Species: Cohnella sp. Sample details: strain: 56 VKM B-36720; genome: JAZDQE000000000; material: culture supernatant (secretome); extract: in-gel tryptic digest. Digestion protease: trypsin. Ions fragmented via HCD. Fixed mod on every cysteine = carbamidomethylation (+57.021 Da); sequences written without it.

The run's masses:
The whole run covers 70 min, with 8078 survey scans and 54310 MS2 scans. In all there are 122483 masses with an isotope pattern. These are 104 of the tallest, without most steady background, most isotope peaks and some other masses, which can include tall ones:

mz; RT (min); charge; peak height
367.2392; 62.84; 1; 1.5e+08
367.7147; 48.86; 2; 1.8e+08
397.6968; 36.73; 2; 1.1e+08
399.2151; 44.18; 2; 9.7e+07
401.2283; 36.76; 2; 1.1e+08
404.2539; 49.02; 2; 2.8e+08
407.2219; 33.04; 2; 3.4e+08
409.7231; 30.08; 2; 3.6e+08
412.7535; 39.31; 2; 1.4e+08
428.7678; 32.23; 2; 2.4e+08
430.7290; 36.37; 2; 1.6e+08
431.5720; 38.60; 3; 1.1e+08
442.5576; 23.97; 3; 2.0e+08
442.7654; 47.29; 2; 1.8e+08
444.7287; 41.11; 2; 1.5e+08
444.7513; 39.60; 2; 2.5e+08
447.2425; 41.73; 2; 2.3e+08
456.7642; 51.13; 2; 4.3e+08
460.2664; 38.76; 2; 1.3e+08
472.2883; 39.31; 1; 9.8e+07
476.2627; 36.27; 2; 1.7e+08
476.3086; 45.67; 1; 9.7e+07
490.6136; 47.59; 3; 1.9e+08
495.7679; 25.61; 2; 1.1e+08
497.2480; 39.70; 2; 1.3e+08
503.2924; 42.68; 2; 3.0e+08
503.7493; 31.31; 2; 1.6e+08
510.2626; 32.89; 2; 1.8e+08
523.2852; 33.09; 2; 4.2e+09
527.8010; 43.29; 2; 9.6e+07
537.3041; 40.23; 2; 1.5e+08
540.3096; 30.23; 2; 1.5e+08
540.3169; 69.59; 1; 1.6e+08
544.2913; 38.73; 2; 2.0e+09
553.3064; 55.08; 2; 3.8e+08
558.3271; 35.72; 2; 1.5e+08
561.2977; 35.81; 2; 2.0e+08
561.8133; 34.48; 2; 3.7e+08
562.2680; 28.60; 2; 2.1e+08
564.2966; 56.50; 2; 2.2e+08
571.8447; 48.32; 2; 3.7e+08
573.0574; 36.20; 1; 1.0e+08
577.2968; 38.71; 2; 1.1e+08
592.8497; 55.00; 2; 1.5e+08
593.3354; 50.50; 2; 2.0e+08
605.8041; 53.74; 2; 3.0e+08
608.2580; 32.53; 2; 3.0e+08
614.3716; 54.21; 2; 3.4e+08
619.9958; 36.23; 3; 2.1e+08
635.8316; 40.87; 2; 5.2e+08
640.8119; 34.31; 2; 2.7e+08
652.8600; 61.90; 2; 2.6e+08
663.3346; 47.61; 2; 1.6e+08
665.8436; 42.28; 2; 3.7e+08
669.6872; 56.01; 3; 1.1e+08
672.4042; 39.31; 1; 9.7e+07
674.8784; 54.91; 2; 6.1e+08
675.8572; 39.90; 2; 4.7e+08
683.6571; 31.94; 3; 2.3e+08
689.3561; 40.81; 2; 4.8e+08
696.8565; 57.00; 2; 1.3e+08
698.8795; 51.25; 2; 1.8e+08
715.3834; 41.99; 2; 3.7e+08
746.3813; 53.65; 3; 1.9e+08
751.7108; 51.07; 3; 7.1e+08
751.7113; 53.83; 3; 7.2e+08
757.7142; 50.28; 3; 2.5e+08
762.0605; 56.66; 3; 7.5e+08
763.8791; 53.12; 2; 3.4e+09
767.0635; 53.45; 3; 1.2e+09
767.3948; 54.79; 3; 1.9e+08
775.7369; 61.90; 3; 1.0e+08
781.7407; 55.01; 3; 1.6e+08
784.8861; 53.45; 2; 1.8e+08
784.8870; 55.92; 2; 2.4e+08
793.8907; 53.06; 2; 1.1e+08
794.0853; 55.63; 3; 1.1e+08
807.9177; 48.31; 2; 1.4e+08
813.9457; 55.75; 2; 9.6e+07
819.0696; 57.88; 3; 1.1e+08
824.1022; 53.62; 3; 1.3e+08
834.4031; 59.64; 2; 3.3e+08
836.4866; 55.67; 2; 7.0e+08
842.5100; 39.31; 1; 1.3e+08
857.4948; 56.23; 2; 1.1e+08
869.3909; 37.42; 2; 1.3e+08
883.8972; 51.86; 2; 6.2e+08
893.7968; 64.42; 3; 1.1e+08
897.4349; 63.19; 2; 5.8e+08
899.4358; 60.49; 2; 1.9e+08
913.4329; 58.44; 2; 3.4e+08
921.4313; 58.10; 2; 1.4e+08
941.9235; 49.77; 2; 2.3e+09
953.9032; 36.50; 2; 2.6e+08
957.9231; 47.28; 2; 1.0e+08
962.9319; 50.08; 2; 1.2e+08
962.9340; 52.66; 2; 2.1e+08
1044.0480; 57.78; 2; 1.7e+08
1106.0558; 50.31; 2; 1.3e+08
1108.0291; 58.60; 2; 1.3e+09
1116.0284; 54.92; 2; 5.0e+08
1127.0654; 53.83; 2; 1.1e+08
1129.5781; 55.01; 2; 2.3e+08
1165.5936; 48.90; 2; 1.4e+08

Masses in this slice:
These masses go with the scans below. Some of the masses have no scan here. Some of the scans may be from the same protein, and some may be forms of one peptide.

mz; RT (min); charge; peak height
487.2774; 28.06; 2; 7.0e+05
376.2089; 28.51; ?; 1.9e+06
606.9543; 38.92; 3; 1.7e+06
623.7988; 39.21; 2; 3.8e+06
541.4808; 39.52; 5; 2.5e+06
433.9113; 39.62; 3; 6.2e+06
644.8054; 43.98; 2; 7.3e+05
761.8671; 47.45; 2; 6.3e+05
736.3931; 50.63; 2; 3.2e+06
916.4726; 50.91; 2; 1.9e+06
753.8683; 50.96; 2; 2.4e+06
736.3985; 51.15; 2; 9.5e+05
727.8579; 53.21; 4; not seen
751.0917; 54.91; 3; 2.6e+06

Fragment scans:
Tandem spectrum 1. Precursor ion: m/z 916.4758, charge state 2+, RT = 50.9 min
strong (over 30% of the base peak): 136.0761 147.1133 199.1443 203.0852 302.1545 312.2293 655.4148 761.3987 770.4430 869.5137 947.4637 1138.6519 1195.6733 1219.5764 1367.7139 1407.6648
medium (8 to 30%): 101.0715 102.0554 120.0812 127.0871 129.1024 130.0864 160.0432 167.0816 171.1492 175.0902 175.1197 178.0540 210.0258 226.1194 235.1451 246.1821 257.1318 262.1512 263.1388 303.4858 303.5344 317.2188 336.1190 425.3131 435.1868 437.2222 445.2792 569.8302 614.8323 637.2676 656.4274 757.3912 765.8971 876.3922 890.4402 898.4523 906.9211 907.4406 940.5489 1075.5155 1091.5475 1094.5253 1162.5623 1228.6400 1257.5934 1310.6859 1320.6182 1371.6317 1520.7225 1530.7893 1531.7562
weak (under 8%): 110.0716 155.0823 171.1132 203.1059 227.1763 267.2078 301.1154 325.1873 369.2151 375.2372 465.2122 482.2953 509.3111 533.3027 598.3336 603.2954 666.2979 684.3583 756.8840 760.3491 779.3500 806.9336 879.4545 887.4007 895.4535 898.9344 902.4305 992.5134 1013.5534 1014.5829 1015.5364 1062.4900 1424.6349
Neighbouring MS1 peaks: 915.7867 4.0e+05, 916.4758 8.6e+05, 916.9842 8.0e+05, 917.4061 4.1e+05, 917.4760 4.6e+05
Rank 1: VVILSTGSQGEPMSALSR (prob. 0.90)
Interpreted peaks:
- 175.1197: y1+ +R
- 262.1512: y2+ +S
- 375.2372: y3+ +L
- 533.3027: y5+ +SA
- 761.3987: y7+ +PM
- 890.4402: y8+ +E
- 947.4637: y9+ +G
- 1075.5155: y10+ +Q
- 1162.5623: y11+ +S
- 1219.5764: y12+ +G
- 1320.6182: y13+ +T
- 1407.6648: y14+ +S
- 1520.7225: y15+ +L
- 199.1443: b2+ +VV
- 312.2293: b3+ +I
- 425.3131: b4+ +L
- 171.1492: a2+
- 101.0715: Imm-Q
- 102.0554: Imm-E

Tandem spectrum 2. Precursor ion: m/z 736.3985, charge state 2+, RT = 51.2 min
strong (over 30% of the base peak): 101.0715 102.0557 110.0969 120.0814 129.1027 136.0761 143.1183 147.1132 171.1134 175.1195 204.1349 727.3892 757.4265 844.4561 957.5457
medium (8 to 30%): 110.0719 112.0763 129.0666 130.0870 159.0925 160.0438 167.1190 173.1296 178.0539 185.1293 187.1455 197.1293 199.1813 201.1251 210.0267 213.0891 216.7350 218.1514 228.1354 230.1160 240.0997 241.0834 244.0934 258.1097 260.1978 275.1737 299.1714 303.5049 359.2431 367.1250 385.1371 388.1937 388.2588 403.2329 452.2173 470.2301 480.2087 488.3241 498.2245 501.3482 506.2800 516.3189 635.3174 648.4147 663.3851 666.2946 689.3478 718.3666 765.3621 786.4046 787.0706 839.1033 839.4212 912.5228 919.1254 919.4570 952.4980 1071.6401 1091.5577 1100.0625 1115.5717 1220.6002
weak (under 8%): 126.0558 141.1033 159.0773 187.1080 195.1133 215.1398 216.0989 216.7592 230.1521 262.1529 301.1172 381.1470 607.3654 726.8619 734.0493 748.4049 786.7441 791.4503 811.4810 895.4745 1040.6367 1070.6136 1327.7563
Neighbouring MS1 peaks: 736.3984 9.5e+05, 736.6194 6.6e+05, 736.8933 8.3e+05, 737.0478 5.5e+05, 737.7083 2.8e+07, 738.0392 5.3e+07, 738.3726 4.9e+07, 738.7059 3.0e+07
Rank 1: QDGTILSGPDIISR (prob. 0.99)
Interpreted peaks:
- 175.1195: y1+ +R
- 262.1529: y2+ +S
- 488.3241: y4+ +II
- 757.4265: y7+ +GPD
- 844.4561: y8+ +S
- 957.5457: y9+ +L
- 1070.6136: y10+ +I
- 244.0934: b2+ +QD
- 301.1172: b3+ +G
- 385.1371: b4-NH3+
- 498.2245: b5-NH3+
- 101.0715: a1+
- 216.0989: a2+
- 727.3892: precursor-H2O++

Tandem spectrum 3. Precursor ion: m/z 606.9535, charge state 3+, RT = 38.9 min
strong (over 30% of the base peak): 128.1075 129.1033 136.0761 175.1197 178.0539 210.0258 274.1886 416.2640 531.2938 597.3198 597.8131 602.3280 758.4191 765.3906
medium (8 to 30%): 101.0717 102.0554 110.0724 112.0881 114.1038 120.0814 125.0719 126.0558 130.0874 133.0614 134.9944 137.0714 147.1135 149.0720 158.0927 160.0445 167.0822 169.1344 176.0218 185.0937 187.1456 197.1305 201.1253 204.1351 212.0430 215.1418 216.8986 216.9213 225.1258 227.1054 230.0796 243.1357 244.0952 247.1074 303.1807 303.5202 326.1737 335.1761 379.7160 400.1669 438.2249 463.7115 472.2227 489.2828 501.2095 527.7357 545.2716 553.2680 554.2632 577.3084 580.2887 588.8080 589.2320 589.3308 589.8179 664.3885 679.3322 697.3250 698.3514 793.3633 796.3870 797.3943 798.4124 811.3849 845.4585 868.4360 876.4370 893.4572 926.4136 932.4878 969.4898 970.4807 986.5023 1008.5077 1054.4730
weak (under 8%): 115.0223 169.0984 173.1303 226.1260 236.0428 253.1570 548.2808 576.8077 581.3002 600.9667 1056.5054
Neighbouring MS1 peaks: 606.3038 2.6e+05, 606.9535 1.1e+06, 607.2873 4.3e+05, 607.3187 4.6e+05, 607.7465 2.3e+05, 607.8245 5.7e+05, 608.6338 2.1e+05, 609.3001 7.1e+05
Rank 1: FDHTPVNDQYADLQR (prob. 0.99)
Interpreted peaks:
- 175.1197: y1+ +R
- 303.1807: y2+ +Q
- 416.2640: y3+ +L
- 531.2938: y4+ +D
- 602.3280: y5+ +A
- 765.3906: y6+ +Y
- 893.4572: y7+ +Q
- 400.1669: b3+ +FDH
- 501.2095: b4+ +T
- 697.3250: b6+ +PV
- 811.3849: b7+ +N
- 926.4136: b8+ +D
- 463.7115: b8++
- 1054.4730: b9+ +Q
- 527.7357: b9++
- 158.0927: y1-NH3+
- 876.4370: y7-NH3+
- 438.2249: y7-H2O++
- 679.3322: b6-H2O+
- 793.3633: b7-H2O+
- 554.2632: internal-PVNDQ
- 101.0717: Imm-Q
- 110.0724: Imm-H
- 112.0881: Imm-R-NH3
- 120.0814: Imm-F
- 136.0761: Imm-Y

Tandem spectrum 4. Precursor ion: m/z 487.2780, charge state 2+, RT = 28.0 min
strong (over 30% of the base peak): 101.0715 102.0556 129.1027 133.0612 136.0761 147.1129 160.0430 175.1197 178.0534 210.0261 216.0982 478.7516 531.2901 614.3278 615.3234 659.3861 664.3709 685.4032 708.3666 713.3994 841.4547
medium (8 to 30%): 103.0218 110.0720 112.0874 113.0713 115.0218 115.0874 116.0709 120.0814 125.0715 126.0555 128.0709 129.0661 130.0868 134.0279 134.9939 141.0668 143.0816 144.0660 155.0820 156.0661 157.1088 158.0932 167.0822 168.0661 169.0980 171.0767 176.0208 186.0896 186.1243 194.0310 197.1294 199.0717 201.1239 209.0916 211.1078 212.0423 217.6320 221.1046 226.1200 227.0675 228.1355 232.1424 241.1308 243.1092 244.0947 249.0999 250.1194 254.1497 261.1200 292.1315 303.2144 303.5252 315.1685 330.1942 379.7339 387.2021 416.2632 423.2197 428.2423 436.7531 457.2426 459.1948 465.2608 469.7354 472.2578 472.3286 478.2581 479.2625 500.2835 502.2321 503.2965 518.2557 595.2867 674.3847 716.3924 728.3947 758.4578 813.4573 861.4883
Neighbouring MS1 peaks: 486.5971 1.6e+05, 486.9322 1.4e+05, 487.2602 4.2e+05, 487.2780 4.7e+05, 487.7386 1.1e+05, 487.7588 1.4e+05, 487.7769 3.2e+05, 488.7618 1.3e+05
Rank 1: TNVKDALGR (prob. 0.99)
Interpreted peaks:
- 175.1197: y1+ +R
- 232.1424: y2+ +G
- 416.2632: y4+ +AL
- 531.2901: y5+ +D
- 659.3861: y6+ +K
- 330.1942: y6++
- 758.4578: y7+ +V
- 379.7339: y7++
- 436.7531: y8++ +N
- 216.0982: b2+ +TN
- 315.1685: b3+ +V
- 157.1088: y1-H2O+
- 158.0932: y1-NH3+
- 428.2423: y8-NH3++
- 199.0717: b2-NH3+
- 112.0874: Imm-R-NH3

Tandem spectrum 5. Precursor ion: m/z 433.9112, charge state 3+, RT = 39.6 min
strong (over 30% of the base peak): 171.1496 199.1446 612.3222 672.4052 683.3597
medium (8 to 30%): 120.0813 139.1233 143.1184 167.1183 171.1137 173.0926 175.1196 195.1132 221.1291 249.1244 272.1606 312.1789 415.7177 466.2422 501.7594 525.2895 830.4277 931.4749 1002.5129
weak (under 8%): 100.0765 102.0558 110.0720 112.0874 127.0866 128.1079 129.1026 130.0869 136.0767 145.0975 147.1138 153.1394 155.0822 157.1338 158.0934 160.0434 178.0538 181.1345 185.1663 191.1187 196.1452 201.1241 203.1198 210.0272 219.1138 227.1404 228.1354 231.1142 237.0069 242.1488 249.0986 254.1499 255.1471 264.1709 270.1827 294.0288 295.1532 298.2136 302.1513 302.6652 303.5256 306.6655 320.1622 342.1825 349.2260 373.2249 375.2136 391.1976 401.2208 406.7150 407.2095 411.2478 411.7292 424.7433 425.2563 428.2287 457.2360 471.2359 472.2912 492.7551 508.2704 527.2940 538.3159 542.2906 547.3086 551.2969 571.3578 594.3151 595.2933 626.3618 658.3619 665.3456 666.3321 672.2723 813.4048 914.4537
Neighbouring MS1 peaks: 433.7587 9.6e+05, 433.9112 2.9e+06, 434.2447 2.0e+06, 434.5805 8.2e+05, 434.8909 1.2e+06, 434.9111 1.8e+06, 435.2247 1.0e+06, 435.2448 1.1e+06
Rank 1: VVVATFASNVHR (prob. 0.99)
Interpreted peaks:
- 175.1196: y1+ +R
- 312.1789: y2+ +H
- 411.2478: y3+ +V
- 525.2895: y4+ +N
- 612.3222: y5+ +S
- 306.6655: y5++
- 683.3597: y6+ +A
- 342.1825: y6++
- 830.4277: y7+ +F
- 415.7177: y7++
- 931.4749: y8+ +T
- 466.2422: y8++
- 1002.5129: y9+ +A
- 501.7594: y9++
- 551.2969: y10++ +V
- 199.1446: b2+ +VV
- 298.2136: b3+ +V
- 158.0934: y1-NH3+
- 295.1532: y2-NH3+
- 594.3151: y5-H2O+
- 595.2933: y5-NH3+
- 665.3456: y6-H2O+
- 666.3321: y6-NH3+
- 813.4048: y7-NH3+
- 406.7150: y7-H2O++
- 914.4537: y8-NH3+
- 457.2360: y8-H2O++
- 492.7551: y9-H2O++
- 542.2906: y10-H2O++
- 181.1345: b2-H2O+
- 171.1496: a2+
- 143.1184: internal-VA-CO
- 145.0975: internal-AT-CO
- 155.0822: internal-AT-H2O
- 171.1137: internal-VA
- 173.0926: internal-AT
- 191.1187: internal-FA-CO
- 219.1138: internal-FA
- 221.1291: internal-TF-CO
- 231.1142: internal-TF-H2O
- 249.1244: internal-TF
- 254.1499: internal-VAT-H2O
- 270.1827: internal-VVA
- 272.1606: internal-VAT
- 302.1513: internal-ATF-H2O
- 320.1622: internal-ATF
- 391.1976: internal-ATFA
- 110.0720: Imm-H
- 112.0874: Imm-R-NH3
- 120.0813: Imm-F

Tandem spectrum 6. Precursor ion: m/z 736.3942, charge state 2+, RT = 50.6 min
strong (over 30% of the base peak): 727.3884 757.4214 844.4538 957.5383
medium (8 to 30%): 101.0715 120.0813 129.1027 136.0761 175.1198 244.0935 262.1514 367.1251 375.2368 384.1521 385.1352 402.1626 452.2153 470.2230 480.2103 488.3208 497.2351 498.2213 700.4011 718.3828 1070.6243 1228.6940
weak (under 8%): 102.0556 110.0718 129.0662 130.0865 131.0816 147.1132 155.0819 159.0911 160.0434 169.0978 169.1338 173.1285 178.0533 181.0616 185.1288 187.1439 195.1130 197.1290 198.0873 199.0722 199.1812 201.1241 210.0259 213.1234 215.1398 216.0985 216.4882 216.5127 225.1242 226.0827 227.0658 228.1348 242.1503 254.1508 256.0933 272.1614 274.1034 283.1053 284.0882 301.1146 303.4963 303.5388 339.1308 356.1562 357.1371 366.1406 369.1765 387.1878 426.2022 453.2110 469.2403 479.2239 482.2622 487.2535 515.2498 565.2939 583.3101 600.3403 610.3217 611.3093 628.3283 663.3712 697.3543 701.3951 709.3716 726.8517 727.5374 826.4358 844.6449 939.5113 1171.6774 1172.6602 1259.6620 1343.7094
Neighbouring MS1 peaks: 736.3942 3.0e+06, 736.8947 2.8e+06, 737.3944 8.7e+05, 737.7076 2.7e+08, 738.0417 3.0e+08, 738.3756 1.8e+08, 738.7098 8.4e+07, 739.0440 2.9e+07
Same precursor as scan 2. Recurring here: that scan's b3+, y1+, y2+, y4+, y7+, y8+, y9+ and y10+.
Rank 1: QDGTILSGPDIISR (prob. 0.99)
Interpreted peaks:
- 175.1198: y1+ +R
- 262.1514: y2+ +S
- 375.2368: y3+ +I
- 488.3208: y4+ +I
- 700.4011: y6+ +PD
- 757.4214: y7+ +G
- 844.4538: y8+ +S
- 957.5383: y9+ +L
- 1070.6243: y10+ +I
- 1171.6774: y11+ +T
- 1228.6940: y12+ +G
- 1343.7094: y13+ +D
- 244.0935: b2+ +QD
- 301.1146: b3+ +G
- 402.1626: b4+ +T
- 515.2498: b5+ +I
- 628.3283: b6+ +L
- 226.0827: b2-H2O+
- 227.0658: b2-NH3+
- 283.1053: b3-H2O+
- 284.0882: b3-NH3+
- 384.1521: b4-H2O+
- 385.1352: b4-NH3+
- 497.2351: b5-H2O+
- 498.2213: b5-NH3+
- 610.3217: b6-H2O+
- 611.3093: b6-NH3+
- 697.3543: b7-H2O+
- 101.0715: a1+
- 216.0985: a2+
- 487.2535: a5+
- 600.3403: a6+
- 727.3884: precursor-H2O++
- 155.0819: internal-GP
- 173.1285: internal-LS-CO
- 187.1439: internal-TI-CO
- 197.1290: internal-TI-H2O
- 201.1241: internal-LS
- 215.1398: internal-TI
- 254.1508: internal-GTI-H2O
- 256.0933: internal-DGT-H2O
- 272.1614: internal-GTI
- 274.1034: internal-DGT
- 387.1878: internal-DGTI

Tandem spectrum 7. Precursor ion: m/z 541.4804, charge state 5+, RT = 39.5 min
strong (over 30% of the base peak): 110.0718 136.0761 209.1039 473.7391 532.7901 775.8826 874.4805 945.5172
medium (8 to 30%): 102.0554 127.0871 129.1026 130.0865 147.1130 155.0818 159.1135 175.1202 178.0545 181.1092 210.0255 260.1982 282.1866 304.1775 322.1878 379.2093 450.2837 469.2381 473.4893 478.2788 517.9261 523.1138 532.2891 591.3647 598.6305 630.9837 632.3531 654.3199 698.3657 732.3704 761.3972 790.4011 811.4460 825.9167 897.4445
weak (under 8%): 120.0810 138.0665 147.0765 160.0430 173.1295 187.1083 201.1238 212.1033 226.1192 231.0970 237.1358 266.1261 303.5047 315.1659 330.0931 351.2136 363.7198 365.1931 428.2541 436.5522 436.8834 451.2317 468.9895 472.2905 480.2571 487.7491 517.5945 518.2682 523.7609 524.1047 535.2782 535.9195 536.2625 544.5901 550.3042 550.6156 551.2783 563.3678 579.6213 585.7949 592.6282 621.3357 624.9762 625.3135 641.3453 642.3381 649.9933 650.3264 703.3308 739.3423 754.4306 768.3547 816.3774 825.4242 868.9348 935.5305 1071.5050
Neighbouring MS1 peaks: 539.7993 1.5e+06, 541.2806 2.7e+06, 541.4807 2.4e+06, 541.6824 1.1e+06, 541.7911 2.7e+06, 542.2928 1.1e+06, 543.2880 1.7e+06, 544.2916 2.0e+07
Rank 1: LGAHVIYGPGSVSGVHVSGHGSQEELK isolated at M+2 (prob. 0.99)
Interpreted peaks:
- 147.1130: y1+ +K
- 260.1982: y2+ +L
- 790.4011: y7+
- 1071.5050: y10+ +SGH
- 536.2625: y10++
- 585.7949: y11++ +V
- 654.3199: y12++ +H
- 436.5522: y12+++
- 732.3704: y14++ +GV
- 775.8826: y15++ +S
- 517.5945: y15+++
- 825.4242: y16++ +V
- 550.6156: y16+++
- 868.9348: y17++ +S
- 579.6213: y17+++
- 897.4445: y18++ +G
- 598.6305: y18+++
- 630.9837: y19+++ +P
- 649.9933: y20+++ +G
- 379.2093: b4+
- 478.2788: b5+ +V
- 591.3647: b6+ +I
- 754.4306: b7+ +Y
- 811.4460: b8+ +G
- 129.1026: y1-H2O+
- 130.0865: y1-NH3+
- 315.1659: y5-NH3++
- 351.2136: a4+
- 450.2837: a5+
- 563.3678: a6+
- 212.1033: internal-GPG
- 266.1261: internal-GAH
- 365.1931: internal-GAHV
- 102.0554: Imm-E
- 110.0718: Imm-H
- 136.0761: Imm-Y
- 436.8834: y12+++ isotope
- 517.9261: y15+++ isotope
- 650.3264: y20+++ isotope

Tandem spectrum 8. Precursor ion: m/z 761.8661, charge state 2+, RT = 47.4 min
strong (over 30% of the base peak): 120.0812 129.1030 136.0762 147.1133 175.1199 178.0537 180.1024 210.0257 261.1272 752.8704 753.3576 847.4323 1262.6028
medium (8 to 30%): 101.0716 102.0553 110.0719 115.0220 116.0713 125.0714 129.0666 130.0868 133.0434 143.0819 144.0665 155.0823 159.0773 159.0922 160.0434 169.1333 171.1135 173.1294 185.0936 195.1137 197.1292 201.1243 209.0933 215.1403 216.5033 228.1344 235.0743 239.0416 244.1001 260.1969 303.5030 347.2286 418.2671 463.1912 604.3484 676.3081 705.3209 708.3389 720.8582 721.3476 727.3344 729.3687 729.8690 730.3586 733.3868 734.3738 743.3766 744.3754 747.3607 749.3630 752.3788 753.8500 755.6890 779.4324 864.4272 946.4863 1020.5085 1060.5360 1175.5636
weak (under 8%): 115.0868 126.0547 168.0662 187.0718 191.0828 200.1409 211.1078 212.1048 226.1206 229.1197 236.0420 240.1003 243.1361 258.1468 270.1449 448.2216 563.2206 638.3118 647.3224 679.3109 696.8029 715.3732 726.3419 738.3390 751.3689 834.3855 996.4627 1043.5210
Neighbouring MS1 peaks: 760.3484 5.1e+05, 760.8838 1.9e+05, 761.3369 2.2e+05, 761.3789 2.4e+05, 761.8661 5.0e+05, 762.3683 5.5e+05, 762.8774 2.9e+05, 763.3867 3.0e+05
Rank 1: LM(+15.99)SDNVNEWASLK (prob. 0.99)
Interpreted peaks:
- 147.1133: y1+ +K
- 260.1969: y2+ +L
- 347.2286: y3+ +S
- 418.2671: y4+ +A
- 604.3484: y5+ +W
- 733.3868: y6+ +E
- 847.4323: y7+ +N
- 946.4863: y8+ +V
- 1060.5360: y9+ +N
- 1175.5636: y10+ +D
- 1262.6028: y11+ +S
- 705.3209: y12++ +M(+15.99)
- 261.1272: b2+ +LM(+15.99)
- 463.1912: b4+ +SD
- 676.3081: b6+ +NV
- 129.1030: y1-H2O+
- 130.0868: y1-NH3+
- 715.3732: y6-H2O+
- 1043.5210: y9-NH3+
- 696.8029: y12-NH3++
- 197.1292: b2-CH4SO+
- 726.3419: b7-CH4SO+
- 729.8690: precursor-CH4SO++
- 752.8704: precursor-H2O++
- 753.3576: precursor-NH3++
- 102.0553: Imm-E
- 159.0922: Imm-W

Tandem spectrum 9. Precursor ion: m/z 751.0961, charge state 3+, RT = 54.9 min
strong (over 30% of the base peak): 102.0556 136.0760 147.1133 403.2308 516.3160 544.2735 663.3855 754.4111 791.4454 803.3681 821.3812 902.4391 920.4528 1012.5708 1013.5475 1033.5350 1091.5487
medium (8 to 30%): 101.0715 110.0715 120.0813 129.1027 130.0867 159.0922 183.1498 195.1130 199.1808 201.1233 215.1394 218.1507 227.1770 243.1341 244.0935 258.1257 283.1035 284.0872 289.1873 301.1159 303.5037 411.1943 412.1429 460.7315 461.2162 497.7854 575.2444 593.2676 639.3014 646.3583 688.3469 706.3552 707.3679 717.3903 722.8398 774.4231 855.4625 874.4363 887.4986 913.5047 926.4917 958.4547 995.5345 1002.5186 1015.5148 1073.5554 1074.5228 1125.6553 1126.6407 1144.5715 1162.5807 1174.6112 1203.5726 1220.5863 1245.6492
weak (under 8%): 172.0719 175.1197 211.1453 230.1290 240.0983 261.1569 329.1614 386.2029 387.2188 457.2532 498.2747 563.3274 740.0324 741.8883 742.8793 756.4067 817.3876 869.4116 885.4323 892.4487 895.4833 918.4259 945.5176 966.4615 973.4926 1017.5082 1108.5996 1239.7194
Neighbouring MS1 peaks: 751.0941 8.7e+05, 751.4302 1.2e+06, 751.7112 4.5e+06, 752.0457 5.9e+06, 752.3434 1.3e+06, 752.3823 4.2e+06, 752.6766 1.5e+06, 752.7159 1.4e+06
Rank 1: KVDILAGDTVIISATPIPGNEK (prob. 0.90)
Interpreted peaks:
- 147.1133: y1+ +K
- 544.2735: y5+
- 754.4111: y7+ +PI
- 855.4625: y8+ +T
- 926.4917: y9+ +A
- 913.5047: b9+
- 457.2532: b9++
- 1012.5708: b10+ +V
- 1125.6553: b11+ +I
- 563.3274: b11++
- 663.3855: b13++ +IS
- 129.1027: y1-H2O+
- 130.0867: y1-NH3+
- 1108.5996: y11-H2O+
- 211.1453: b2-NH3+
- 895.4833: b9-H2O+
- 995.5345: b10-NH3+
- 497.7854: b10-H2O++
- 498.2747: b10-NH3++
- 244.0935: internal-AGD
- 283.1035: internal-GNE-H2O
- 301.1159: internal-GNE
- 102.0556: Imm-E

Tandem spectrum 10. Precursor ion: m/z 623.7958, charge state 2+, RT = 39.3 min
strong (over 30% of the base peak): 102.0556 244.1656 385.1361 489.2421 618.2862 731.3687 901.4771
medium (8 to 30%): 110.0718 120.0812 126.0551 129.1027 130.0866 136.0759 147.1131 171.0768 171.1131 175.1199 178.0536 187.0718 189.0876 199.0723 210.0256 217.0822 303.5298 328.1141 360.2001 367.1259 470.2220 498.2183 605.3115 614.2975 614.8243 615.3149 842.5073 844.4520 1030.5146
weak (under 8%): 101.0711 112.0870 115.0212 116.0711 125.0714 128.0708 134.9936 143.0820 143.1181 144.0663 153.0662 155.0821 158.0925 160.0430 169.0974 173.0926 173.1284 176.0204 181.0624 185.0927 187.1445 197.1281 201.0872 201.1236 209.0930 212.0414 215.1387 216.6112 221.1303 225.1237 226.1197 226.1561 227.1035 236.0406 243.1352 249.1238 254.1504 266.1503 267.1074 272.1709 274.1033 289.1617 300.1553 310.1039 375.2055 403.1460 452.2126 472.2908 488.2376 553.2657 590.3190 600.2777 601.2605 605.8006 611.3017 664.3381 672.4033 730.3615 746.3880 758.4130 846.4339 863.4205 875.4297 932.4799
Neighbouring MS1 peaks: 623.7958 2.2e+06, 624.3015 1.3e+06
Rank 1: ESEGLLEEANR (prob. 0.90)
Interpreted peaks:
- 175.1199: y1+ +R
- 289.1617: y2+ +N
- 360.2001: y3+ +A
- 489.2421: y4+ +E
- 618.2862: y5+ +E
- 731.3687: y6+ +L
- 844.4520: y7+ +L
- 901.4771: y8+ +G
- 1030.5146: y9+ +E
- 217.0822: b2+ +ES
- 403.1460: b4+ +EG
- 158.0925: y1-NH3+
- 600.2777: y5-H2O+
- 601.2605: y5-NH3+
- 199.0723: b2-H2O+
- 328.1141: b3-H2O+
- 385.1361: b4-H2O+
- 498.2183: b5-H2O+
- 611.3017: b6-H2O+
- 102.0556: a1+
- 189.0876: a2+
- 143.1181: internal-GL-CO
- 171.1131: internal-GL
- 173.0926: internal-EA-CO
- 187.0718: internal-EG
- 201.0872: internal-EA
- 215.1387: internal-LE-CO
- 225.1237: internal-LE-H2O
- 243.1352: internal-LE
- 274.1033: internal-SEG
- 300.1553: internal-EGL
- 112.0870: Imm-R-NH3

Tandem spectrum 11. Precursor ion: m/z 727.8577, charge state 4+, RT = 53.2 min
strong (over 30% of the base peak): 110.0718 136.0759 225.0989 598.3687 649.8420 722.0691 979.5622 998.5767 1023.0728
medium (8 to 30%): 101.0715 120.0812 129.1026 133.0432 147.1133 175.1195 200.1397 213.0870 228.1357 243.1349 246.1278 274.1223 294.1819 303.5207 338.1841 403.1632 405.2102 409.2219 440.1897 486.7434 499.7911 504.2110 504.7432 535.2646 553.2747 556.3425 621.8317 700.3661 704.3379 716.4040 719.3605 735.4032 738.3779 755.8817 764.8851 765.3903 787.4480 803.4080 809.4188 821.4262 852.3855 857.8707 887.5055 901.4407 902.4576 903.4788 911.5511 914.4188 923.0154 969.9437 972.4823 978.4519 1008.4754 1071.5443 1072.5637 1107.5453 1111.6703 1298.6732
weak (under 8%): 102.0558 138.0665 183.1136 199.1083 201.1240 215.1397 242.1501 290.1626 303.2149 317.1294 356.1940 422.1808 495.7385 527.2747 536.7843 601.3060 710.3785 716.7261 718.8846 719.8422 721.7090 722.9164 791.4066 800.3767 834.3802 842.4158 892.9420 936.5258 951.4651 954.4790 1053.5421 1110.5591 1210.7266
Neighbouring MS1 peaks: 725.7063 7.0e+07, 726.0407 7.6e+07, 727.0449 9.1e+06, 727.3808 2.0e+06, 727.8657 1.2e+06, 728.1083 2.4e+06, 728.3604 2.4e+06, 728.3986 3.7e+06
Rank 1: not identified

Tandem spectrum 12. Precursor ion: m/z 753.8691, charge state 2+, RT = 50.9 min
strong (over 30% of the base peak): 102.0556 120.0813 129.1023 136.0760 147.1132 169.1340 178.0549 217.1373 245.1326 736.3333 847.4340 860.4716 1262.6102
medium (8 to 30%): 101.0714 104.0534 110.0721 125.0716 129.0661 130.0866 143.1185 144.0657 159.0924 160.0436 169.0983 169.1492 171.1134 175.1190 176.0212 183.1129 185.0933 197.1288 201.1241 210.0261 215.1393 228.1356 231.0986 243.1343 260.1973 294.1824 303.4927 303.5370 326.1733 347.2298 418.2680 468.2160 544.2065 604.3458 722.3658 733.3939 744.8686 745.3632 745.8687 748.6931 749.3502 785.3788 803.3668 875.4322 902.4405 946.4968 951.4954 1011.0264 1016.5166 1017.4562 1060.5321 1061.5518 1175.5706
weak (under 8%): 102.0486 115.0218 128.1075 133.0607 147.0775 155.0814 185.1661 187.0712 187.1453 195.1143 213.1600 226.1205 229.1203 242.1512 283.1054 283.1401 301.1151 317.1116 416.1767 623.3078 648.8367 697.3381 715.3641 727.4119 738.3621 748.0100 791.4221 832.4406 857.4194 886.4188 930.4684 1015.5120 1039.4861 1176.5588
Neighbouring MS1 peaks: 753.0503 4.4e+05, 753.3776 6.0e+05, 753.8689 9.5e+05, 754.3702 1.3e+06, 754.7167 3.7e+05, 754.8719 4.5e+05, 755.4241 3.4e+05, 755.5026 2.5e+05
Relative to scan 8, the neutral mass is about 15.99 Da lighter. The peaks in common include scan 8's y4+, y5+, y6+, y7+, y8+, y9+, y10+ and y11+. Moved by the same mass: scan 8's b2+ to 245.1326.
Rank 1: LMSDNVNEWASLK (prob. 0.99)
Interpreted peaks:
- 147.1132: y1+ +K
- 260.1973: y2+ +L
- 347.2298: y3+ +S
- 418.2680: y4+ +A
- 604.3458: y5+ +W
- 733.3939: y6+ +E
- 847.4340: y7+ +N
- 946.4968: y8+ +V
- 1060.5321: y9+ +N
- 1175.5706: y10+ +D
- 1262.6102: y11+ +S
- 245.1326: b2+ +LM
- 129.1023: y1-H2O+
- 130.0866: y1-NH3+
- 544.2065: b5-NH3+
- 217.1373: a2+
- 744.8686: precursor-H2O++
- 745.3632: precursor-NH3++
- 317.1116: internal-SDN
- 416.1767: internal-SDNV
- 102.0556: Imm-E
- 104.0534: Imm-M
- 159.0924: Imm-W
- 745.8687: precursor-NH3++ isotope

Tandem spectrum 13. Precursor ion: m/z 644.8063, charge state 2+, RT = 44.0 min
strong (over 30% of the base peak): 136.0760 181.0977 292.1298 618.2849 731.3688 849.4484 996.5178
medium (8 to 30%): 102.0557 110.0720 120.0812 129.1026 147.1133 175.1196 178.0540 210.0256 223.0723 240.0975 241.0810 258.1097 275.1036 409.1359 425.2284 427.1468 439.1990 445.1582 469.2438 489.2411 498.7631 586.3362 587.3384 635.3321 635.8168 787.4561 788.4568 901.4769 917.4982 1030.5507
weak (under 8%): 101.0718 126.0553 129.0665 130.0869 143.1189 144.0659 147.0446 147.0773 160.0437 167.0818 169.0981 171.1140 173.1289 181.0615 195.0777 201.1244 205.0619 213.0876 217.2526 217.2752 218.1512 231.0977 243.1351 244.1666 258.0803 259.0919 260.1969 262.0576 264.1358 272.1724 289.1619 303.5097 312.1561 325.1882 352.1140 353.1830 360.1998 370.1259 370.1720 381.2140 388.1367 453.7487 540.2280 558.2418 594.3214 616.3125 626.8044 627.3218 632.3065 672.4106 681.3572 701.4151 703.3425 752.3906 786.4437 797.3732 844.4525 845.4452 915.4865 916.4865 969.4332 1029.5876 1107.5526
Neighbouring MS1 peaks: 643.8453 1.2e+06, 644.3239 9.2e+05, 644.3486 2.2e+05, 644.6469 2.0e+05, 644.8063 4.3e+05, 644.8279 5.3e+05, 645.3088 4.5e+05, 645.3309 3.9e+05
Against scan 10, the neutral mass is about 42.02 Da heavier. Shared peaks include scan 10's y1+, y2+, y3+, y4+, y5+, y6+, y7+ and y8+. Shifted by that mass: scan 10's b4+ to 445.1582.
Rank 1: (+42.01)-ESEGLLEEANR (prob. 0.65)
Interpreted peaks:
- 175.1196: y1+ +R
- 289.1619: y2+ +N
- 360.1998: y3+ +A
- 489.2411: y4+ +E
- 618.2849: y5+ +E
- 731.3688: y6+ +L
- 844.4525: y7+ +L
- 901.4769: y8+ +G
- 259.0919: b2+ +(+42.01)-ES
- 388.1367: b3+ +E
- 445.1582: b4+ +G
- 558.2418: b5+ +L
- 241.0810: b2-H2O+
- 370.1259: b3-H2O+
- 427.1468: b4-H2O+
- 540.2280: b5-H2O+
- 144.0659: a1+
- 231.0977: a2+
- 102.0557: Imm-E

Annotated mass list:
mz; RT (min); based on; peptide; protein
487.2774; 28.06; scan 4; TNVKDALGR; rnj
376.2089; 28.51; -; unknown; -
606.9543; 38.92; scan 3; FDHTPVNDQYADLQR; rnj
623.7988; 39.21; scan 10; ESEGLLEEANR; rnj
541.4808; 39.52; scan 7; LGAHVIYGPGSVSGVHVSGHGSQEELK isolated at M+2; rnj
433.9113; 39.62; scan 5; VVVATFASNVHR; rnj
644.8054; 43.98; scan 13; (+42.01)-ESEGLLEEANR (uncertain); rnj, if the peptide is right
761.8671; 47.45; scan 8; LM(+15.99)SDNVNEWASLK; rnj
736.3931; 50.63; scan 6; QDGTILSGPDIISR; rnj
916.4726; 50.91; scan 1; VVILSTGSQGEPMSALSR; rnj
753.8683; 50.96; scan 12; LMSDNVNEWASLK; rnj
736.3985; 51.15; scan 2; QDGTILSGPDIISR; rnj
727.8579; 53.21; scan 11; unknown; -
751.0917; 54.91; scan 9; KVDILAGDTVIISATPIPGNEK; rnj

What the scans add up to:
- Scans 1, 2, 3, 4, 5, 6, 7, 8, 9, 10 and 12: 9 peptides of Ribonuclease J (rnj, A0ABT6TJX5, Cohnella hashimotonis). These scans cover residues 168-182, 228-239, 295-312, 320-341, 353-379, 480-493, 500-510 and 519-540 of its 559 residues. Scan 13 may belong here too.